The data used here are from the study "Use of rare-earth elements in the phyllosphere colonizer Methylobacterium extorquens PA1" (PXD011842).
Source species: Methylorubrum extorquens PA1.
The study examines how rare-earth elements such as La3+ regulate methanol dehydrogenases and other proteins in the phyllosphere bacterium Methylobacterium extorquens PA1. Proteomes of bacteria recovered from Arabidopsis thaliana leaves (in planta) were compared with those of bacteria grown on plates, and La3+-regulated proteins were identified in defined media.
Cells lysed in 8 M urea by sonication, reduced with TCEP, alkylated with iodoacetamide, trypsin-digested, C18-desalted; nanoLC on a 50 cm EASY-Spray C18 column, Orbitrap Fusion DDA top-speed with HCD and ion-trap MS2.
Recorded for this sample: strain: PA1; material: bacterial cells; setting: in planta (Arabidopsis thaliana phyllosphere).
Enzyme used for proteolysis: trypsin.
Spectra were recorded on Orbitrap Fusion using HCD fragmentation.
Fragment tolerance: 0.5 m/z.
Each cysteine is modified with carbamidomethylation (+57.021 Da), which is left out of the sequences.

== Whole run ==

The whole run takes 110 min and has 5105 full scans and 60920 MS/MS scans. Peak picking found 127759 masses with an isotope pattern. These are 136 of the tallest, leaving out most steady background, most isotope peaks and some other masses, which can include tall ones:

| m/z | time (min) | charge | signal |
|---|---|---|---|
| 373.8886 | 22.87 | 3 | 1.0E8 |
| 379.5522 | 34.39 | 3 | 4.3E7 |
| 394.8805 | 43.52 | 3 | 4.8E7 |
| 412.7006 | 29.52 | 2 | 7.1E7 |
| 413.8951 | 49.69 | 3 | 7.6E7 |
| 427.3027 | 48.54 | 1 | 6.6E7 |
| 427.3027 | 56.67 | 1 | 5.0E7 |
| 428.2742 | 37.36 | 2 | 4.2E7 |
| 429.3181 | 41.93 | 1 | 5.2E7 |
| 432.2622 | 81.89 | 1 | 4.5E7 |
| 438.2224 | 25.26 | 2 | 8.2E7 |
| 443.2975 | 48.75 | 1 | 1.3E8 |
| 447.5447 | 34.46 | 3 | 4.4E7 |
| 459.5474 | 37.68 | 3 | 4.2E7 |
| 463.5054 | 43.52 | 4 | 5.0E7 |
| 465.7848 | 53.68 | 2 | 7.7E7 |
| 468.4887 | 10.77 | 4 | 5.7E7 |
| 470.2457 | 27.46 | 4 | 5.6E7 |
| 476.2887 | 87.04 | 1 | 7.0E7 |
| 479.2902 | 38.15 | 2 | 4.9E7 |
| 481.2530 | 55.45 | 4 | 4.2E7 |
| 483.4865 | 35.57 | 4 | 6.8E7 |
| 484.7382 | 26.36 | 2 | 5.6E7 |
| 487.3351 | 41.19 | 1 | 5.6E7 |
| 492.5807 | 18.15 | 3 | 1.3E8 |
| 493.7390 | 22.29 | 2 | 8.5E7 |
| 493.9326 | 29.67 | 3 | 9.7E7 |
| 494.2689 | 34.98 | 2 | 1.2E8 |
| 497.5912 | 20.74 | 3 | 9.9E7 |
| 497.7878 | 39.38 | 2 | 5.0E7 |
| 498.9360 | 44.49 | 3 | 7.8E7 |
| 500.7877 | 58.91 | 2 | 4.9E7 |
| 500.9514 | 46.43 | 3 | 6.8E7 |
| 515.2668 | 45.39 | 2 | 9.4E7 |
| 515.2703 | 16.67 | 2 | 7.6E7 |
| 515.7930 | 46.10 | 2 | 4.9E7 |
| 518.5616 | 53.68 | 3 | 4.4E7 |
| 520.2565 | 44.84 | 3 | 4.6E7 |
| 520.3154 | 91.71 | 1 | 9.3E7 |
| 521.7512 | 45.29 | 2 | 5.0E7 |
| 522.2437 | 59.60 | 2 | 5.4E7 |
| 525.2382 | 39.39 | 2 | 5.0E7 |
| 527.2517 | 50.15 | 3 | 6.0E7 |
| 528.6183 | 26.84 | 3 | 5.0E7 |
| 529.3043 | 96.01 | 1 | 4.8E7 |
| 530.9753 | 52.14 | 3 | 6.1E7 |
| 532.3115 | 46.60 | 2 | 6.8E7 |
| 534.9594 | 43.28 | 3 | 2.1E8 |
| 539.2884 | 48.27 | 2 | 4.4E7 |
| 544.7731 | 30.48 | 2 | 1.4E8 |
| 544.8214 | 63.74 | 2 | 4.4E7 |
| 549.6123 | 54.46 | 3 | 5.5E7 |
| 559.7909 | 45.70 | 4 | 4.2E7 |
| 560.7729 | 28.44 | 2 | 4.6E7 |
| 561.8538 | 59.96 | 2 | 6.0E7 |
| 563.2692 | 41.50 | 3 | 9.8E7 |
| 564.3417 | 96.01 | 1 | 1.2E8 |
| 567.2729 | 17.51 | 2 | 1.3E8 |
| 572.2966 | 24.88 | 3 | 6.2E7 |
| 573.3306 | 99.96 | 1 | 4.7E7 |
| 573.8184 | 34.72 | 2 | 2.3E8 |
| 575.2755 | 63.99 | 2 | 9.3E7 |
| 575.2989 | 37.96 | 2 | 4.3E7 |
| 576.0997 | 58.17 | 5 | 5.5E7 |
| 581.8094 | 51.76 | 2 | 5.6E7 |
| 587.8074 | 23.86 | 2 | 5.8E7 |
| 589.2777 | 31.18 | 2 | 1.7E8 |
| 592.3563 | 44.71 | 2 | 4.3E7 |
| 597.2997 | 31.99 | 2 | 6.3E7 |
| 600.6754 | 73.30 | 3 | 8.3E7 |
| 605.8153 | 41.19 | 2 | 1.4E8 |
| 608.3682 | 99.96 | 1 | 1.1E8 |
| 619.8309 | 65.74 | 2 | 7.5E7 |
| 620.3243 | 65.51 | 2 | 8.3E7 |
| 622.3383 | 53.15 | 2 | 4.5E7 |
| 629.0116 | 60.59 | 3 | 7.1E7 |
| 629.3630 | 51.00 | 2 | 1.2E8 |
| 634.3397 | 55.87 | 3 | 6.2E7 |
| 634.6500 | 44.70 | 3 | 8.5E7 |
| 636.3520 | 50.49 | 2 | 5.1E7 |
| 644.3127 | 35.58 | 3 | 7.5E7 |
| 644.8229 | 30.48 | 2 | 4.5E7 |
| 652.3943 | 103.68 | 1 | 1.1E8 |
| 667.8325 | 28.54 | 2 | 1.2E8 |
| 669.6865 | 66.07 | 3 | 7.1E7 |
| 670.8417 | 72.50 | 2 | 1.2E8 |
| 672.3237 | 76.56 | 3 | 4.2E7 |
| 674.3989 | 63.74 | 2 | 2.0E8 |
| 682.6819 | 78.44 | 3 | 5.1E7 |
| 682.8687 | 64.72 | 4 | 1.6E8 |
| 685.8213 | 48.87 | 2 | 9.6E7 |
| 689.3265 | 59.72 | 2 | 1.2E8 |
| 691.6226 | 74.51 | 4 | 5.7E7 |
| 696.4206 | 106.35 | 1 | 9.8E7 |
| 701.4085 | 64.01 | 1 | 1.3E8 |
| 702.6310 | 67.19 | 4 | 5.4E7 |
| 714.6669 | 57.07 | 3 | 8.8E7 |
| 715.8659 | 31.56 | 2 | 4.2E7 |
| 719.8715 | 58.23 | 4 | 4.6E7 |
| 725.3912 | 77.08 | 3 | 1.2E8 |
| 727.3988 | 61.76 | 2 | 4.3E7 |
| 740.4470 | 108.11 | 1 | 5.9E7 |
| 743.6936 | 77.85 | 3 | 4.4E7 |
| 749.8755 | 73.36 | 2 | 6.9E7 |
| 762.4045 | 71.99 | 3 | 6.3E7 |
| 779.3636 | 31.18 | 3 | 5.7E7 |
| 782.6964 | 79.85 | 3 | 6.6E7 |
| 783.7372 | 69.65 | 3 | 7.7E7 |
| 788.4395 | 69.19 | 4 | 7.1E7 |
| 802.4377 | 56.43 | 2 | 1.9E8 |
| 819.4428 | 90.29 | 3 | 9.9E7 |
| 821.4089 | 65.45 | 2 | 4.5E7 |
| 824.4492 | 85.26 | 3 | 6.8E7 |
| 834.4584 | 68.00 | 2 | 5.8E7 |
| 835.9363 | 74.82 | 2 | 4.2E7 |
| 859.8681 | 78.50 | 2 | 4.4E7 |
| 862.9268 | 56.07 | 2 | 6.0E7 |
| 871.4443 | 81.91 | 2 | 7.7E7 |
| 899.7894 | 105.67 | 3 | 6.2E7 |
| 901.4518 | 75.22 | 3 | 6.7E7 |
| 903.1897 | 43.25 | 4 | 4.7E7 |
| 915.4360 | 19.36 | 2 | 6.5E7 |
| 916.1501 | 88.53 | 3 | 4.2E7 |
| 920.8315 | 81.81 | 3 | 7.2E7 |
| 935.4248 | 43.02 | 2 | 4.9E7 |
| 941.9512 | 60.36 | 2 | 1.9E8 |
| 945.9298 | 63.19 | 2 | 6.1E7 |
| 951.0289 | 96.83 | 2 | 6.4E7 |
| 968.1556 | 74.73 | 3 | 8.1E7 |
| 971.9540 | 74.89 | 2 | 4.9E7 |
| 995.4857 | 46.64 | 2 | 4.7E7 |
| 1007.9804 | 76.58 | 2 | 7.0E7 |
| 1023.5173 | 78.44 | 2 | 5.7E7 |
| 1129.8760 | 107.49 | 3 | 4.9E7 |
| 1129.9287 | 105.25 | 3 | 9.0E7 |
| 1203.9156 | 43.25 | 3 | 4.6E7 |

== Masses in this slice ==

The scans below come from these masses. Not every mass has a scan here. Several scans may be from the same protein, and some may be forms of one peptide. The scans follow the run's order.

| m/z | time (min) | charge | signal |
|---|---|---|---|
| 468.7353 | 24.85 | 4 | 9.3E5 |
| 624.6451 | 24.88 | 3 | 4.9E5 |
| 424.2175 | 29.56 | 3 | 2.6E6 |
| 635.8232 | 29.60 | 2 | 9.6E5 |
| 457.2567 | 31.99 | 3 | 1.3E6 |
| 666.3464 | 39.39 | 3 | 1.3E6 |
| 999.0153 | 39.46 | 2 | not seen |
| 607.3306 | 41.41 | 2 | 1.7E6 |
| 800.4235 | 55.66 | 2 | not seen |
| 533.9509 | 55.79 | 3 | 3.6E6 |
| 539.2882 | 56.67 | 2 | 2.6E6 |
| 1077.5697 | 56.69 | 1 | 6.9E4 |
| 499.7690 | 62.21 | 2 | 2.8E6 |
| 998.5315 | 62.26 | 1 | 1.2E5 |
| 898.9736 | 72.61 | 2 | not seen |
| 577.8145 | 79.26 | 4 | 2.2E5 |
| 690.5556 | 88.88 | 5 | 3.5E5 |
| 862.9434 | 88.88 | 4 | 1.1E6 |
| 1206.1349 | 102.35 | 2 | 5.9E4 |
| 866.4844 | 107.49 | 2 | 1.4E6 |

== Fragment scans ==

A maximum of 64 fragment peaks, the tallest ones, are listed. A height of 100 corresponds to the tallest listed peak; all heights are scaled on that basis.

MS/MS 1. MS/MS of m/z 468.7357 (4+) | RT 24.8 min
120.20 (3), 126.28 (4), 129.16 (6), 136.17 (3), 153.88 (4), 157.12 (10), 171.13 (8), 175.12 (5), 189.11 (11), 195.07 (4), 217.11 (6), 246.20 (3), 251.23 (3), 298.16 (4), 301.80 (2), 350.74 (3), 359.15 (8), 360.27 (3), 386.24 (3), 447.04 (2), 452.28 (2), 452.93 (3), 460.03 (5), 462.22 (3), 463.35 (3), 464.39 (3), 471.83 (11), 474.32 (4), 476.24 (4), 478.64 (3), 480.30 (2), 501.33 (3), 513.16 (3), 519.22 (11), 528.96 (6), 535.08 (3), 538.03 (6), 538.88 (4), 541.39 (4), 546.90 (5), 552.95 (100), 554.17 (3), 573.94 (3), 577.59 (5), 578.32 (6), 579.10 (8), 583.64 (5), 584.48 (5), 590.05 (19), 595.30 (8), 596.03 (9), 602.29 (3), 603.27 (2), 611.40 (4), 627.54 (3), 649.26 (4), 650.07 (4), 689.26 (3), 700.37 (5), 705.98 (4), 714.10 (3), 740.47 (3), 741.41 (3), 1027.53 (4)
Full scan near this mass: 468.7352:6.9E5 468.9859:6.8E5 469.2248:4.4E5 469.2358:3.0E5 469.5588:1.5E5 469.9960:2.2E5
Rank 1: SETQRDVAREPEDLAR, probability 99%
Protein: Uncharacterized protein (BK022_27070, A0A1S1NQN7, Methylorubrum extorquens)
Assigned peaks: y1 = 175.12; y2 = 246.20; y3 = 359.15; y4 = 474.32; y9++ = 528.96; y12++ = 714.10; y13+++ = 519.22; y14+++ = 552.95; y15+++ = 596.03; b2 = 217.11; b5 = 602.29; y1-H2O = 157.12; a2 = 189.11; y15-H2O+++ or y15-NH3+++ = 590.05; y3 iso1 = 360.27

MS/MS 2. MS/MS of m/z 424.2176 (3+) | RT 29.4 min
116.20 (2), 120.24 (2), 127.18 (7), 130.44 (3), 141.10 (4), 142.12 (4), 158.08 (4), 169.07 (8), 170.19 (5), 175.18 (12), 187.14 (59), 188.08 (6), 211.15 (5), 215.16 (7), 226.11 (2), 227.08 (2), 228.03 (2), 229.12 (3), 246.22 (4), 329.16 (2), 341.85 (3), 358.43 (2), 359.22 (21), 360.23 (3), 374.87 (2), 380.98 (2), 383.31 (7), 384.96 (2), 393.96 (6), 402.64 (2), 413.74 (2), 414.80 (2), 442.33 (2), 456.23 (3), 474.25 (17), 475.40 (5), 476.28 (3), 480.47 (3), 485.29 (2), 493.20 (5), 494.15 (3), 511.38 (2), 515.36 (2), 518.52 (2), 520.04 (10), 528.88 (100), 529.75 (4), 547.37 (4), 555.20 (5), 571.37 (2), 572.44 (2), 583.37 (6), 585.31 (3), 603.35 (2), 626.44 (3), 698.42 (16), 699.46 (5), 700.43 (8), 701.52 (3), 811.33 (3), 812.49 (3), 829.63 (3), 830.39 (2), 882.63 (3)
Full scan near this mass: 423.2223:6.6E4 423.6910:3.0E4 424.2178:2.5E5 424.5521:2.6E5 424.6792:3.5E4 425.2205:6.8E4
Compared with scan 1, this peptide measures about 601.28 Da lighter. Shared peaks include that scan's y1, y2, y3, y4 and y9++.
Rank 1: DVAREPEDLAR, probability 99%
Protein: Uncharacterized protein (BK022_27070, A0A1S1NQN7, Methylorubrum extorquens)
Assigned peaks: y1 = 175.18; y2 = 246.22; y3 = 359.22; y4 = 474.25; y5 = 603.35; y6 = 700.43; y9++ = 528.88; b2 = 215.16; b4 = 442.33; b5 = 571.37; y9-H2O++ = 520.04; a2 = 187.14; y3 iso1 = 360.23; y4 iso1 = 475.40; y6 iso1 = 701.52

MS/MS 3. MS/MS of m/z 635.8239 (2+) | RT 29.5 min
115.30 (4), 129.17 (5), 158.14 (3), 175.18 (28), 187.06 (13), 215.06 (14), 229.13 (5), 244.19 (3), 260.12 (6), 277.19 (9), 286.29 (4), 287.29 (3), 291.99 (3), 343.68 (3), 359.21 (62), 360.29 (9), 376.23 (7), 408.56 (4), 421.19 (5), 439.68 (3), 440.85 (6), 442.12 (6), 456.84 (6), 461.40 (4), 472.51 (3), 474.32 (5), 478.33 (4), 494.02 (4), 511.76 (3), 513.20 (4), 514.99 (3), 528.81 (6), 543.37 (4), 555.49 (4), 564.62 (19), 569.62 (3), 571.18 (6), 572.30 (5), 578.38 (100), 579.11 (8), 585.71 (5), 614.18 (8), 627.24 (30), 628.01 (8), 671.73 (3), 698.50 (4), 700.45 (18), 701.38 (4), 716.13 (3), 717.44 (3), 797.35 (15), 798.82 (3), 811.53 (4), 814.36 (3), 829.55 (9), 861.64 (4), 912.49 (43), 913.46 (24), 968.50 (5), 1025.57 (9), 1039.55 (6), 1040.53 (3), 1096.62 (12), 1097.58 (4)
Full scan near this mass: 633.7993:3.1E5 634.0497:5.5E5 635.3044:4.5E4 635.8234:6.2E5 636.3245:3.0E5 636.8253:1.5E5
The same neutral mass as scan 2, at another charge and at about the same time. Recurring here: that scan's b2, y1, y3, y4 and y6.
Rank 1: DVAREPEDLAR, probability 99%
Protein: Uncharacterized protein (BK022_27070, A0A1S1NQN7, Methylorubrum extorquens)
Assigned peaks: y1 = 175.18; y3 = 359.21; y4 = 474.32; y6 = 700.45; y7 = 829.55; y10++ = 578.38; b2 = 215.06; b3 = 286.29; b7 = 797.35; b8 = 912.49; b9 = 1025.57; b10 = 1096.62; y1-NH3 = 158.14; y2-NH3 = 229.13; y7-H2O = 811.53; y8-NH3 = 968.50; y9-NH3 = 1039.55; b5-H2O++ = 277.19; a2 = 187.06; a5 = 543.37; precursor-H2O++ = 627.24; y3 iso1 = 360.29; y6 iso1 = 701.38; b8 iso1 = 913.46; y9-NH3 iso1 = 1040.53; b10 iso1 = 1097.58

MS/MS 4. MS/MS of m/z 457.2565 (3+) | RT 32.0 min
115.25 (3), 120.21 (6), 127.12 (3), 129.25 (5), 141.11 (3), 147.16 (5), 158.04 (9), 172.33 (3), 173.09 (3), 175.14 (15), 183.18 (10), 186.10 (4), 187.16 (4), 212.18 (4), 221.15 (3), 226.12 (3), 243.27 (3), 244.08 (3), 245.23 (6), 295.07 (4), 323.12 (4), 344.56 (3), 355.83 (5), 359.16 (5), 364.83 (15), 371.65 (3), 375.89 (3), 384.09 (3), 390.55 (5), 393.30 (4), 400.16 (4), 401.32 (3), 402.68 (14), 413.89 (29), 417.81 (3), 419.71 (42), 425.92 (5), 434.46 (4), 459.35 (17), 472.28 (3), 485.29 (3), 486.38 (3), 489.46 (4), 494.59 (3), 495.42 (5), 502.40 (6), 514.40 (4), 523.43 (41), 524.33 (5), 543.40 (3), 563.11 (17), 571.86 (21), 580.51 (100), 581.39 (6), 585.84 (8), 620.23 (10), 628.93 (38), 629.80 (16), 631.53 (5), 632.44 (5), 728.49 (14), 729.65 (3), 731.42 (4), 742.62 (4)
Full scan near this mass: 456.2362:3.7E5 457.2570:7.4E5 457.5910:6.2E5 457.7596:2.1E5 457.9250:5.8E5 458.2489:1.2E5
Rank 1: LPNGALSVESARR, probability 99%
Protein: Uncharacterized protein (BK022_27070, A0A1S1NQN7, Methylorubrum extorquens)
Assigned peaks: y1 = 175.14; y7++ = 402.68; y8++ = 459.35; y10++ = 523.43; y11++ = 580.51; y12++ = 628.93; y12+++ = 419.71; y1-NH3 = 158.04; a2 = 183.18; y12-H2O++ or y12-NH3++ = 620.23

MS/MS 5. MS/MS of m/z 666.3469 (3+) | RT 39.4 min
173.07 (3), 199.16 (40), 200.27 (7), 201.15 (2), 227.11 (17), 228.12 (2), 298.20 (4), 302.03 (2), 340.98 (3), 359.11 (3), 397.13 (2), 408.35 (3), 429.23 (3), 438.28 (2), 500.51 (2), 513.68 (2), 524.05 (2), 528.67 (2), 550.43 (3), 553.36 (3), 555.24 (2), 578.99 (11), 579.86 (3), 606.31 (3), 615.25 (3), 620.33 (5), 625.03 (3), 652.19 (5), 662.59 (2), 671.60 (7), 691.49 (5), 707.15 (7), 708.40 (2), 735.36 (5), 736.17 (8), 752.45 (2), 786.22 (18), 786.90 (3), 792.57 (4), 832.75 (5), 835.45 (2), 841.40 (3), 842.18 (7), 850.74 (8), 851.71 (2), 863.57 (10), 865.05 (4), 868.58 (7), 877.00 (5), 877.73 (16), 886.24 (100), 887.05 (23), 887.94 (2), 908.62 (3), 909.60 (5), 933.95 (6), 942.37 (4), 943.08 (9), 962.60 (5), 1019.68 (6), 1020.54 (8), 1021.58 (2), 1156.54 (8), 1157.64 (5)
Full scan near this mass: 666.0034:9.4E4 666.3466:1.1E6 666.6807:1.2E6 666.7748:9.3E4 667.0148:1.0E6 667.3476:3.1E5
Rank 1: IIAETGAGQHGVATATLCAR, probability 99%
Protein: Tryptophan synthase beta chain (trpB, B7L1H4, Methylorubrum extorquens)
Assigned peaks: y6 = 691.49; y7 = 792.57; y8 = 863.57; y9 = 962.60; y10 = 1019.68; y11 = 1156.54; y11++ = 578.99; y13++ = 671.60; y14++ = 707.15; y16++ = 786.22; y17++ = 850.74; y18++ = 886.24; b2 = 227.11; a2 = 199.16; y11 iso1 = 1157.64

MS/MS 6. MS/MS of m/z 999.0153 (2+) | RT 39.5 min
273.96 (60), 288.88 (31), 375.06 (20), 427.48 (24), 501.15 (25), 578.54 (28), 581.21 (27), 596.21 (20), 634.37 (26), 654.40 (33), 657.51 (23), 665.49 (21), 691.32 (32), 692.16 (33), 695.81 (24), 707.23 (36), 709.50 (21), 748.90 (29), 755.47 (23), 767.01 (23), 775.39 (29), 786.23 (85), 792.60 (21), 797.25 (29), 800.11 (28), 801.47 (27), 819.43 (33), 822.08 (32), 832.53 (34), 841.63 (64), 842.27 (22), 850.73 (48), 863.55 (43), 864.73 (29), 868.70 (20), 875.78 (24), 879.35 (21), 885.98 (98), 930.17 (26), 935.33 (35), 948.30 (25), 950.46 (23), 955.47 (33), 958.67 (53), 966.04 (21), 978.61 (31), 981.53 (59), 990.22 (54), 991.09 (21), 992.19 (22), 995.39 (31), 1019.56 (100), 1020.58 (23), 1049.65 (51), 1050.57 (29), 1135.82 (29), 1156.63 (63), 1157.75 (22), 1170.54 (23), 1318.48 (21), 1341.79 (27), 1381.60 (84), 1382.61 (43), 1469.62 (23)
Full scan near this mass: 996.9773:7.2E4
Same neutral mass as scan 5, at another charge and at about the same time. The peaks in common include that scan's y7, y8, y10, y11, y14++, y16++, y17++ and y18++.
Rank 1: IIAETGAGQHGVATATLCAR, probability 99%
Protein: Tryptophan synthase beta chain (trpB, B7L1H4, Methylorubrum extorquens)
Assigned peaks: y6 = 691.32; y7 = 792.60; y8 = 863.55; y10 = 1019.56; y11 = 1156.63; y13 = 1341.79; y14++ = 707.23; y15 = 1469.62; y16++ = 786.23; y17++ = 850.73; y18++ = 885.98; b4 = 427.48; b9 = 841.63; b10 = 978.61; y7-NH3 = 775.39; precursor-H2O++ = 990.22; y8 iso1 = 864.73; y10 iso1 = 1020.58; y11 iso1 = 1157.75

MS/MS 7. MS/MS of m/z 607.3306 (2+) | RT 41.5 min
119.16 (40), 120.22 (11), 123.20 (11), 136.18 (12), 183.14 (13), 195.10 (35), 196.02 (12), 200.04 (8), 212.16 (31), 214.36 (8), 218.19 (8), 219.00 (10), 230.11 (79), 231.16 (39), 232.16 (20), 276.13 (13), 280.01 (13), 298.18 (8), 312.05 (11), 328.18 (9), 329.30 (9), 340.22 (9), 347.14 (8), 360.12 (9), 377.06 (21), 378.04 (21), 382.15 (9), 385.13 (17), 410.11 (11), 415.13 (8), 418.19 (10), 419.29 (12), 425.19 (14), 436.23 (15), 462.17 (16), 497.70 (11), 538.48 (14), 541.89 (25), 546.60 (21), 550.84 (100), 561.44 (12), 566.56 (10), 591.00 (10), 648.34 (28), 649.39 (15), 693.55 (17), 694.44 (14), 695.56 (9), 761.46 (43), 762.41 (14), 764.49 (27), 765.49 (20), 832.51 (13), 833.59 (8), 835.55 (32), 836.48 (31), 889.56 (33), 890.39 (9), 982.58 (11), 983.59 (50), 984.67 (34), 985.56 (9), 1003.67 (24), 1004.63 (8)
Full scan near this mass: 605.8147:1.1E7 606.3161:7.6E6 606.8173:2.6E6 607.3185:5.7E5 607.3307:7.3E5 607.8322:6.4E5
Rank 1: LPNGALSVESAR, probability 99%
Protein: Uncharacterized protein (BK022_27070, A0A1S1NQN7, Methylorubrum extorquens)
Assigned peaks: y4 = 462.17; y5 = 561.44; y6 = 648.34; y7 = 761.46; y8 = 832.51; y9 = 889.56; y10 = 1003.67; y11++ = 550.84; b4 = 382.15; b5-NH3 = 436.23; a2 = 183.14; y6 iso1 = 649.39; y7 iso1 = 762.41; y8 iso1 = 833.59; y9 iso1 = 890.39; y10 iso1 = 1004.63

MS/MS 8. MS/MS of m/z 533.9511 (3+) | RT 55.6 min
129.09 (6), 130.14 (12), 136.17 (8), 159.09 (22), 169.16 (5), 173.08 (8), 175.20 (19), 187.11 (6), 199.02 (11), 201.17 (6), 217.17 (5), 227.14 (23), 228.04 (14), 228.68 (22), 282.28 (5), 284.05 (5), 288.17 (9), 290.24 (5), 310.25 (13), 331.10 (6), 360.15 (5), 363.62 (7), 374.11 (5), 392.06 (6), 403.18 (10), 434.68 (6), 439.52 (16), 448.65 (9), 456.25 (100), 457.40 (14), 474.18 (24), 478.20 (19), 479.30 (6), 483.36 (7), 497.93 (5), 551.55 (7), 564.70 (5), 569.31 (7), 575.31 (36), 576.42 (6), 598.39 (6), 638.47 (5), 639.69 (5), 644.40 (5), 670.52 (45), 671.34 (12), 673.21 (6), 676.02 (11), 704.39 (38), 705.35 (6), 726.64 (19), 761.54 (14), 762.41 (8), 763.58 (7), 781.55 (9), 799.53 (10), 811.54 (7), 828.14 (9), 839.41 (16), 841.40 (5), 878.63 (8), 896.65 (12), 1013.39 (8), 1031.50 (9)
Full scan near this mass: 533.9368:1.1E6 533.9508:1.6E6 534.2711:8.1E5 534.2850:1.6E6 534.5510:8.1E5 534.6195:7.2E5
Rank 1: KSDFPEPETLPAIR, probability 99%
Protein: Uncharacterized protein (BK022_27070, A0A1S1NQN7, Methylorubrum extorquens)
Assigned peaks: y1 = 175.20; y4 = 456.25; y4++ = 228.68; y5 = 569.31; y6 = 670.52; y7 = 799.53; y8 = 896.65; y8++ = 448.65; b3 = 331.10; b4 = 478.20; b5 = 575.31; b6 = 704.39; b9 = 1031.50; y7-H2O = 781.55; y2 or b5++ = 288.17; y4 iso1 = 457.40; b4 iso1 = 479.30; b5 iso1 = 576.42; y6 iso1 = 671.34; b6 iso1 = 705.35

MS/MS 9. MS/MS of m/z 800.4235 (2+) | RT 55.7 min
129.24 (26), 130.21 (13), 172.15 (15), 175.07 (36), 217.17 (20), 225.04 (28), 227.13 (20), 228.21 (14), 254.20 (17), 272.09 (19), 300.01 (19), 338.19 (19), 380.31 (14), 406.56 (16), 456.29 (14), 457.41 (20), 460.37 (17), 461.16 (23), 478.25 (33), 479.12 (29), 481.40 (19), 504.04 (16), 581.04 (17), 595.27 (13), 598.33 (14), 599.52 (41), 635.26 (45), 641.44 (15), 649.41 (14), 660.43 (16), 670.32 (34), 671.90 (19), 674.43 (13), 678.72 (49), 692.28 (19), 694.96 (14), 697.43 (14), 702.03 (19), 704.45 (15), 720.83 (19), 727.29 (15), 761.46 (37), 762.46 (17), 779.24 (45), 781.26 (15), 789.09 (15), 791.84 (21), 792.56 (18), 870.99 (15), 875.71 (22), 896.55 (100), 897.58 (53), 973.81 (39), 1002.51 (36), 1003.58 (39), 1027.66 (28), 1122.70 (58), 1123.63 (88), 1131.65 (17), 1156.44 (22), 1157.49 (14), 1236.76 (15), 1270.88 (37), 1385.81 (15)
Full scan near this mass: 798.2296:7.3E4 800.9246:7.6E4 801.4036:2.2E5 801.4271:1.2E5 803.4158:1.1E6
Same neutral mass as scan 8, in a different charge state and at about the same time. Recurring here: that scan's b4, b6, y1, y4, y6 and y8.
Rank 1: KSDFPEPETLPAIR, probability 90%
Protein: Uncharacterized protein (BK022_27070, A0A1S1NQN7, Methylorubrum extorquens)
Assigned peaks: y1 = 175.07; y4 = 456.29; y6 = 670.32; y8 = 896.55; y10 = 1122.70; y11++ = 635.26; b4 = 478.25; b6 = 704.45; b4-H2O = 460.37; b4-NH3 = 461.16; y8 iso1 = 897.58

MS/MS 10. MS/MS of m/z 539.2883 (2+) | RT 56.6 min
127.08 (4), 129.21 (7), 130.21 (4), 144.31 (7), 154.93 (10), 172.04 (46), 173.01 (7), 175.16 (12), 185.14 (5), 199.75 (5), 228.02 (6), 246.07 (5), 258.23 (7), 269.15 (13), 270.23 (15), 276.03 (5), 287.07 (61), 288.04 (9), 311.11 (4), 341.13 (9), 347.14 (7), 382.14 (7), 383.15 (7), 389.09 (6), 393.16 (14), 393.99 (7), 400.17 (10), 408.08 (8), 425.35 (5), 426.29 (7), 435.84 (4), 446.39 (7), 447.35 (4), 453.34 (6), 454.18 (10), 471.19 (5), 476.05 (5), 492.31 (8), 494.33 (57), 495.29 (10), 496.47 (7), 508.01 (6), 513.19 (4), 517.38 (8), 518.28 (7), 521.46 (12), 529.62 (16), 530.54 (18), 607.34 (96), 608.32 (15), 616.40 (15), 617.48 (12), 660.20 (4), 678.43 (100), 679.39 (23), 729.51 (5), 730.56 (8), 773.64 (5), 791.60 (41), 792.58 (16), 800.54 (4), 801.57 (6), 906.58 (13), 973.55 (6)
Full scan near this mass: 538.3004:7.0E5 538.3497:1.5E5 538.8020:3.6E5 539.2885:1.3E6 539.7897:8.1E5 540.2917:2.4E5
Rank 1: NGDLALTFAR, probability 99%
Protein: Uncharacterized protein (BK022_27070, A0A1S1NQN7, Methylorubrum extorquens)
Assigned peaks: y1 = 175.16; y2 = 246.07; y3 = 393.16; y4 = 494.33; y5 = 607.34; y6 = 678.43; y7 = 791.60; y8 = 906.58; b2 = 172.04; b3 = 287.07; b4 = 400.17; b5 = 471.19; b2-NH3 = 154.93; b3-H2O = 269.15; b4-H2O = 382.14; b5-NH3 = 454.18; precursor-H2O++ = 530.54; y4 iso1 = 495.29; y5 iso1 = 608.32; y6 iso1 = 679.39; y7 iso1 = 792.58

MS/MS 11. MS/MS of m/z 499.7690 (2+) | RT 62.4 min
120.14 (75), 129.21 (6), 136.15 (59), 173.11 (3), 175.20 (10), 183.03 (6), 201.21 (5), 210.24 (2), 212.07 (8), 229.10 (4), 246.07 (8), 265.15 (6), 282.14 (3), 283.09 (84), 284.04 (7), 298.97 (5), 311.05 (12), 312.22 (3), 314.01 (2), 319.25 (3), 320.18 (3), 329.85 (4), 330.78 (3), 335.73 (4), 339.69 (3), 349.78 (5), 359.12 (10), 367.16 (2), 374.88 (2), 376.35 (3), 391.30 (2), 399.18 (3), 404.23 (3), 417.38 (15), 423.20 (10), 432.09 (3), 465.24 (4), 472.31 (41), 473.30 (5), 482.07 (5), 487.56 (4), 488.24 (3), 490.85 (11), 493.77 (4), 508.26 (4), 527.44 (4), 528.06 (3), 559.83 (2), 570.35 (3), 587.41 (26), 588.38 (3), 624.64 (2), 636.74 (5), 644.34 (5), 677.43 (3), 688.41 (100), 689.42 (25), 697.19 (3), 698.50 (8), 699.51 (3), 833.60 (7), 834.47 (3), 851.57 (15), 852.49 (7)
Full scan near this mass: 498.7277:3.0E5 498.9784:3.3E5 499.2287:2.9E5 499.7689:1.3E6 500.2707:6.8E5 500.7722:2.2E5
Rank 1: FYTDLLAR, probability 99%
Protein: Uncharacterized protein (BK022_27070, A0A1S1NQN7, Methylorubrum extorquens)
Assigned peaks: y1 = 175.20; y2 = 246.07; y3 = 359.12; y4 = 472.31; y5 = 587.41; y6 = 688.41; y7 = 851.57; b2 = 311.05; y2-NH3 = 229.10; y5-NH3 = 570.35; y7-H2O++ = 417.38; a2 = 283.09; precursor-H2O++ = 490.85; immonium Y = 136.15; y4 iso1 = 473.30; y5 iso1 = 588.38; y6 iso1 = 689.42; y7 iso1 = 852.49

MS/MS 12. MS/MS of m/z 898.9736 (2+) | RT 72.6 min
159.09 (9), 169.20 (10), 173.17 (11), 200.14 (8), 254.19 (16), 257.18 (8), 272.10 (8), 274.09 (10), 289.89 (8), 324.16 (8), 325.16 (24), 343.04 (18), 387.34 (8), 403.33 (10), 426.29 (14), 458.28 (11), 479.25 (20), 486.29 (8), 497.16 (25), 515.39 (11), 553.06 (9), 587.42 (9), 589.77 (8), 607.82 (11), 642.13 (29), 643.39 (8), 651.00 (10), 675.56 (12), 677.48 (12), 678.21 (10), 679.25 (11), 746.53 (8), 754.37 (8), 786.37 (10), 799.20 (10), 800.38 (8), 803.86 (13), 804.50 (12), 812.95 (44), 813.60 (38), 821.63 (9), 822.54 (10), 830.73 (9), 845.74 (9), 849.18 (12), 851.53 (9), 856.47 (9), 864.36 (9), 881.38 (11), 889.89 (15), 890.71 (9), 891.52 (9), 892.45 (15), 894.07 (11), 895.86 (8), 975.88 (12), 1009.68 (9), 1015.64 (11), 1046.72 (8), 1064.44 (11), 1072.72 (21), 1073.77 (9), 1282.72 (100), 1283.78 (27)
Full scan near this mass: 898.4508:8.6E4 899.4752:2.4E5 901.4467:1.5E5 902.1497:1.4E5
Rank 1: TAPSSAPLGGEELALIDR, probability 90%
Protein: Probable phosphoketolase (KEC54_03115, A0AAX3WKR8, Methylorubrum extorquens)
Assigned peaks: y3 = 403.33; y5 = 587.42; y9 = 1015.64; y10 = 1072.72; y12 = 1282.72; y12++ = 642.13; y13++ = 677.48; y16++ = 812.95; b2 = 173.17; b6 = 515.39; y2-H2O = 272.10; b5-H2O = 426.29; b10-H2O = 821.63; precursor-H2O++ = 889.89; y10 iso1 = 1073.77; y12 iso1 = 1283.78

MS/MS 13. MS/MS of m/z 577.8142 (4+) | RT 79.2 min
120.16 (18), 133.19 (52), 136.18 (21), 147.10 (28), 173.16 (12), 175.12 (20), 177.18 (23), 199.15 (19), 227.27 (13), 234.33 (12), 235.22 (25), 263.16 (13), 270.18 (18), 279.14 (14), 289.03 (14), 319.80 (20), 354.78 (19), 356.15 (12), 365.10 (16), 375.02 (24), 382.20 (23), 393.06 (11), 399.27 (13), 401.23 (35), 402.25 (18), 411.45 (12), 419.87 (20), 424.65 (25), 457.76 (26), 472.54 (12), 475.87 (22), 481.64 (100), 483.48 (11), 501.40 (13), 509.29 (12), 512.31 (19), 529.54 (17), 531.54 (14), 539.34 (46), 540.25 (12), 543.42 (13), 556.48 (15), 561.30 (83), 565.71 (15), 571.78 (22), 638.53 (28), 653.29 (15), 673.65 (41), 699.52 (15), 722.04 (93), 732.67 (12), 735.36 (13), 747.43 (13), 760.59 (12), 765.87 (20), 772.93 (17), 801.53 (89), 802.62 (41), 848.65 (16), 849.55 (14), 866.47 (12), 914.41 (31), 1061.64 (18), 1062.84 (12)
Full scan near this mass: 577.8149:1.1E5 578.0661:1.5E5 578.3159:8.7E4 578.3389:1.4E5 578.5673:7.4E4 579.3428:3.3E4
Rank 1: LLGHWGTTPGLNFIYVHLNR, probability 99%
Protein: Probable phosphoketolase (KEC54_03115, A0AAX3WKR8, Methylorubrum extorquens)
Assigned peaks: y1 = 175.12; y2 = 289.03; y4 = 539.34; y5 = 638.53; y5++ = 319.80; y6 = 801.53; y6++ = 401.23; y7 = 914.41; y8 = 1061.64; y8++ = 531.54; y11++ = 673.65; y12++ = 722.04; y12+++ = 481.64; y19+++ = 732.67; b2 = 227.27; b8 = 866.47; b7-H2O = 747.43; a2 = 199.15; immonium F = 120.16; immonium Y = 136.18; y4 iso1 = 540.25; y6 iso1 = 802.62

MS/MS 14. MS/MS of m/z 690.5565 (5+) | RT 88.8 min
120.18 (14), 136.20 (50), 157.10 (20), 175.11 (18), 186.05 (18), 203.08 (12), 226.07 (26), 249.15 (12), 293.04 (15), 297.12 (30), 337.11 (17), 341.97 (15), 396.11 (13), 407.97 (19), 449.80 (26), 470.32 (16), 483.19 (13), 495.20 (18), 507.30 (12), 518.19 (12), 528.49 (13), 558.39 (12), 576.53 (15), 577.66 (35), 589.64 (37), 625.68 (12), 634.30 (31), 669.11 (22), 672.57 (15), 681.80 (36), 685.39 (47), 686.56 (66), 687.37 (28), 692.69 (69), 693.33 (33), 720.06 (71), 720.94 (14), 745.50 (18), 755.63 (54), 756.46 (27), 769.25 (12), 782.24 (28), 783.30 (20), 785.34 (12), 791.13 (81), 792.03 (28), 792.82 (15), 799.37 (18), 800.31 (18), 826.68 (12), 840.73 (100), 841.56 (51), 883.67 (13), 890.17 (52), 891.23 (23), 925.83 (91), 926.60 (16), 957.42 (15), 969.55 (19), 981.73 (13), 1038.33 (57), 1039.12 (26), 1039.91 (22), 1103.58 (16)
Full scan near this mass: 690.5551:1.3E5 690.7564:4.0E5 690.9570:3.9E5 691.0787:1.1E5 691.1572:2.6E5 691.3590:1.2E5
Rank 1: ANAGDAEGLVALYEPQAVVAAGDIVATGHDEIRR, probability 90%
Protein: Uncharacterized protein (BK022_27070, A0A1S1NQN7, Methylorubrum extorquens)
Assigned peaks: y1 = 175.11; y13++ = 720.06; y14++ = 755.63; y15++ = 791.13; y16++ = 840.73; y17++ = 890.17; y18++ = 925.83; y20++ = 1038.33; y20+++ = 692.69; b2 = 186.05; b9 = 799.37; b11 = 969.55; y1-H2O = 157.10; b4-NH3 = 297.12; b6-NH3 = 483.19; immonium Y = 136.20

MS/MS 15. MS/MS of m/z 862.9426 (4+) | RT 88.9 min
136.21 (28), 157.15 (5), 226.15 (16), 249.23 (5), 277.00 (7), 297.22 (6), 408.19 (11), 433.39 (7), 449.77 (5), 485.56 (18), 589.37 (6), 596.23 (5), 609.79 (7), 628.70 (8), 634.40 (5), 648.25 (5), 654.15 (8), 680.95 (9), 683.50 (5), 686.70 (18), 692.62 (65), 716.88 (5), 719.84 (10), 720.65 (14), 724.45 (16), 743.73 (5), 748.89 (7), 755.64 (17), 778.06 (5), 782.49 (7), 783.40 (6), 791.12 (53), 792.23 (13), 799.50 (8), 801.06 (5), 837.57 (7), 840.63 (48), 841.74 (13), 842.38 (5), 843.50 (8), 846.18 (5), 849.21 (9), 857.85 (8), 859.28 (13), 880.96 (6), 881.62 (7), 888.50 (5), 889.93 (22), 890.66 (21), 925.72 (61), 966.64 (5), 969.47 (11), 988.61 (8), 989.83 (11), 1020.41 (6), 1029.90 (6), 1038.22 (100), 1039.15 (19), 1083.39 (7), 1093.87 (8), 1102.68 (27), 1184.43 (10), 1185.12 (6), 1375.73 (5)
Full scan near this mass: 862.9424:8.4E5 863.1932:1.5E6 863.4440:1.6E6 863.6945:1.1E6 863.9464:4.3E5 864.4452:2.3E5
Same neutral mass as scan 14, at another charge and at about the same time. Shared peaks include scan 14's y13++, y14++, y15++, y16++, y17++, y18++, y20++ and y20+++.
Rank 1: ANAGDAEGLVALYEPQAVVAAGDIVATGHDEIRR, probability 90%
Protein: Uncharacterized protein (BK022_27070, A0A1S1NQN7, Methylorubrum extorquens)
Assigned peaks: y13++ = 719.84; y14++ = 755.64; y15++ = 791.12; y16++ = 840.63; y17++ = 889.93; y18++ = 925.72; y19++ = 989.83; y20++ = 1038.22; y20+++ = 692.62; y21++ = 1102.68; y22++ = 1184.43; b9 = 799.50; b11 = 969.47; y1-H2O = 157.15; y17-H2O++ = 880.96; b4-NH3 = 297.22; y21-H2O++ or y21-NH3++ = 1093.87; immonium Y = 136.21

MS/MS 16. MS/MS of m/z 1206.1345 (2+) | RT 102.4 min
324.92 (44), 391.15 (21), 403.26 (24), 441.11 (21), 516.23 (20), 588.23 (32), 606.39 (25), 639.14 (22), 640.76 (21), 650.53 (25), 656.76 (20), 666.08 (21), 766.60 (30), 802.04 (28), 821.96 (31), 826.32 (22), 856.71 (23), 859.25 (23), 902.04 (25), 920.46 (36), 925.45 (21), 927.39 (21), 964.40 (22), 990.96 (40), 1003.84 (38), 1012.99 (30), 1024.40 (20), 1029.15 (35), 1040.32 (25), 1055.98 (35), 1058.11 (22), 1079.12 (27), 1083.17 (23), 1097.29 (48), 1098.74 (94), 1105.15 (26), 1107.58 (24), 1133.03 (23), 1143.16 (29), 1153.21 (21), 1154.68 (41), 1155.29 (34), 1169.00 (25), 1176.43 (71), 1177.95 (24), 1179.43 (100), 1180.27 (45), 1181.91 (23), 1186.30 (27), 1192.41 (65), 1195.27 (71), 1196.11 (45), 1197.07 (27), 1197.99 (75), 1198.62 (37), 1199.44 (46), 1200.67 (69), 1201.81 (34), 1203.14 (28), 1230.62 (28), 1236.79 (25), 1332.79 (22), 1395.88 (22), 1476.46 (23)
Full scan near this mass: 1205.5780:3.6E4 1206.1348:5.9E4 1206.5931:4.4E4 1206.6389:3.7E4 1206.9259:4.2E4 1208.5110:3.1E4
Rank 1: AANYLSVGQIYLYDNPLLVER, probability 40%; FLAGERILEAVRQANEEHATR as its M+1 isotope, probability 15%
Another sequence also explains some of the peaks.
Protein: a variant or close relative of Probable phosphoketolase (KEC54_03115, A0AAX3WKR8, Methylorubrum extorquens), if the peptide is right
Assigned peaks (best match): y3 or b4-NH3 = 403.26; y4 or b5-NH3 = 516.23; precursor-NH3++ = 1197.99

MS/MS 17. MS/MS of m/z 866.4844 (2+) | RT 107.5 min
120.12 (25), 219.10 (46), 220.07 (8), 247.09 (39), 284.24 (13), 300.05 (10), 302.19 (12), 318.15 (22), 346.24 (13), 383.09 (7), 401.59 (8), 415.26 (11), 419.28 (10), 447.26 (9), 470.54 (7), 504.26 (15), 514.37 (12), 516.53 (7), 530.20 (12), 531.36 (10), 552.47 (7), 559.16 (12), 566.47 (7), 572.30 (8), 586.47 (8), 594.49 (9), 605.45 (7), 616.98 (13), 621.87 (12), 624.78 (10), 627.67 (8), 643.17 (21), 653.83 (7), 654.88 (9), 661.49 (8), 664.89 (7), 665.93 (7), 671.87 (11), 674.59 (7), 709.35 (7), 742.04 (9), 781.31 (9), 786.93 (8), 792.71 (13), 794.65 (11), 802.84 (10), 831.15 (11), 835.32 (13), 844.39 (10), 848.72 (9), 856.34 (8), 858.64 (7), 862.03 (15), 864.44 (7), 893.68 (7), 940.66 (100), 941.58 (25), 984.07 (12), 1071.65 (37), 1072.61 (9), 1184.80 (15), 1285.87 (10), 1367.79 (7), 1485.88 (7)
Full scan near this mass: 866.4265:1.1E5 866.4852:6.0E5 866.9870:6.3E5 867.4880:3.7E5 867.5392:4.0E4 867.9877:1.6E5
Rank 1: FVAETLMPLILDLEK, probability 99%
Protein: Tryptophan synthase beta chain (trpB, B7L1H4, Methylorubrum extorquens)
Assigned peaks: y4 = 504.26; y8 = 940.66; y9 = 1071.65; y10 = 1184.80; y11 = 1285.87; y13 = 1485.88; b2 = 247.09; b3 = 318.15; b4 = 447.26; b6 = 661.49; b3-H2O = 300.05; b5-H2O = 530.20; a2 = 219.10; a4 = 419.28; b6-H2O or y11++ = 643.17; y8 iso1 = 941.58; y9 iso1 = 1072.61

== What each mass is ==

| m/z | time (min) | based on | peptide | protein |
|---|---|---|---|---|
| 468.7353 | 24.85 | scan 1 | SETQRDVAREPEDLAR | Uncharacterized protein (A0A1S1NQN7) |
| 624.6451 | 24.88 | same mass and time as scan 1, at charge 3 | SETQRDVAREPEDLAR | Uncharacterized protein (A0A1S1NQN7) |
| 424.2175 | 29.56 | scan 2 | DVAREPEDLAR | Uncharacterized protein (A0A1S1NQN7) |
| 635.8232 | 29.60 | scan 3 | DVAREPEDLAR | Uncharacterized protein (A0A1S1NQN7) |
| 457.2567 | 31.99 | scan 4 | LPNGALSVESARR | Uncharacterized protein (A0A1S1NQN7) |
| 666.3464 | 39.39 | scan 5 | IIAETGAGQHGVATATLCAR | trpB |
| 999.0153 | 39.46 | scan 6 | IIAETGAGQHGVATATLCAR | trpB |
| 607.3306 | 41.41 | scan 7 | LPNGALSVESAR | Uncharacterized protein (A0A1S1NQN7) |
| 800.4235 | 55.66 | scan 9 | KSDFPEPETLPAIR | Uncharacterized protein (A0A1S1NQN7) |
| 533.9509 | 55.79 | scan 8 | KSDFPEPETLPAIR | Uncharacterized protein (A0A1S1NQN7) |
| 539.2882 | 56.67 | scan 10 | NGDLALTFAR | Uncharacterized protein (A0A1S1NQN7) |
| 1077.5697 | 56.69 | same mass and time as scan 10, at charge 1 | NGDLALTFAR | Uncharacterized protein (A0A1S1NQN7) |
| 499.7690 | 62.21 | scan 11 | FYTDLLAR | Uncharacterized protein (A0A1S1NQN7) |
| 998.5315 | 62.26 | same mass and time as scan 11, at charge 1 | FYTDLLAR | Uncharacterized protein (A0A1S1NQN7) |
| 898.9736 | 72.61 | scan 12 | TAPSSAPLGGEELALIDR | Probable phosphoketolase (A0AAX3WKR8) |
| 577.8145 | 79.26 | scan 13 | LLGHWGTTPGLNFIYVHLNR | Probable phosphoketolase (A0AAX3WKR8) |
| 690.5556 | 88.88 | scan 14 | ANAGDAEGLVALYEPQAVVAAGDIVATGHDEIRR | Uncharacterized protein (A0A1S1NQN7) |
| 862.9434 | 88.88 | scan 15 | ANAGDAEGLVALYEPQAVVAAGDIVATGHDEIRR | Uncharacterized protein (A0A1S1NQN7) |
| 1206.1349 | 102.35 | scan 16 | AANYLSVGQIYLYDNPLLVER (only a guess) | a variant or close relative of Probable phosphoketolase (A0AAX3WKR8), if the peptide is right |
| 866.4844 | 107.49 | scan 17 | FVAETLMPLILDLEK | trpB |

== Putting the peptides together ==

- Scans 1, 2, 3, 4, 7, 8, 9, 10, 11, 14 and 15: 8 peptides of Uncharacterized protein (BK022_27070, A0A1S1NQN7, Methylorubrum extorquens). These scans cover residues 2-17 and 23-101 of its 122 residues.
- Scans 5, 6 and 17: 2 peptides of Tryptophan synthase beta chain (trpB, B7L1H4, Methylorubrum extorquens). These scans cover residues 27-41 and 125-144 of its 413 residues.
- Scans 12 and 13: 2 peptides of Probable phosphoketolase (KEC54_03115, A0AAX3WKR8, Methylorubrum extorquens). These scans cover residues 11-28 and 62-81 of its 811 residues. Scan 16 may belong here too.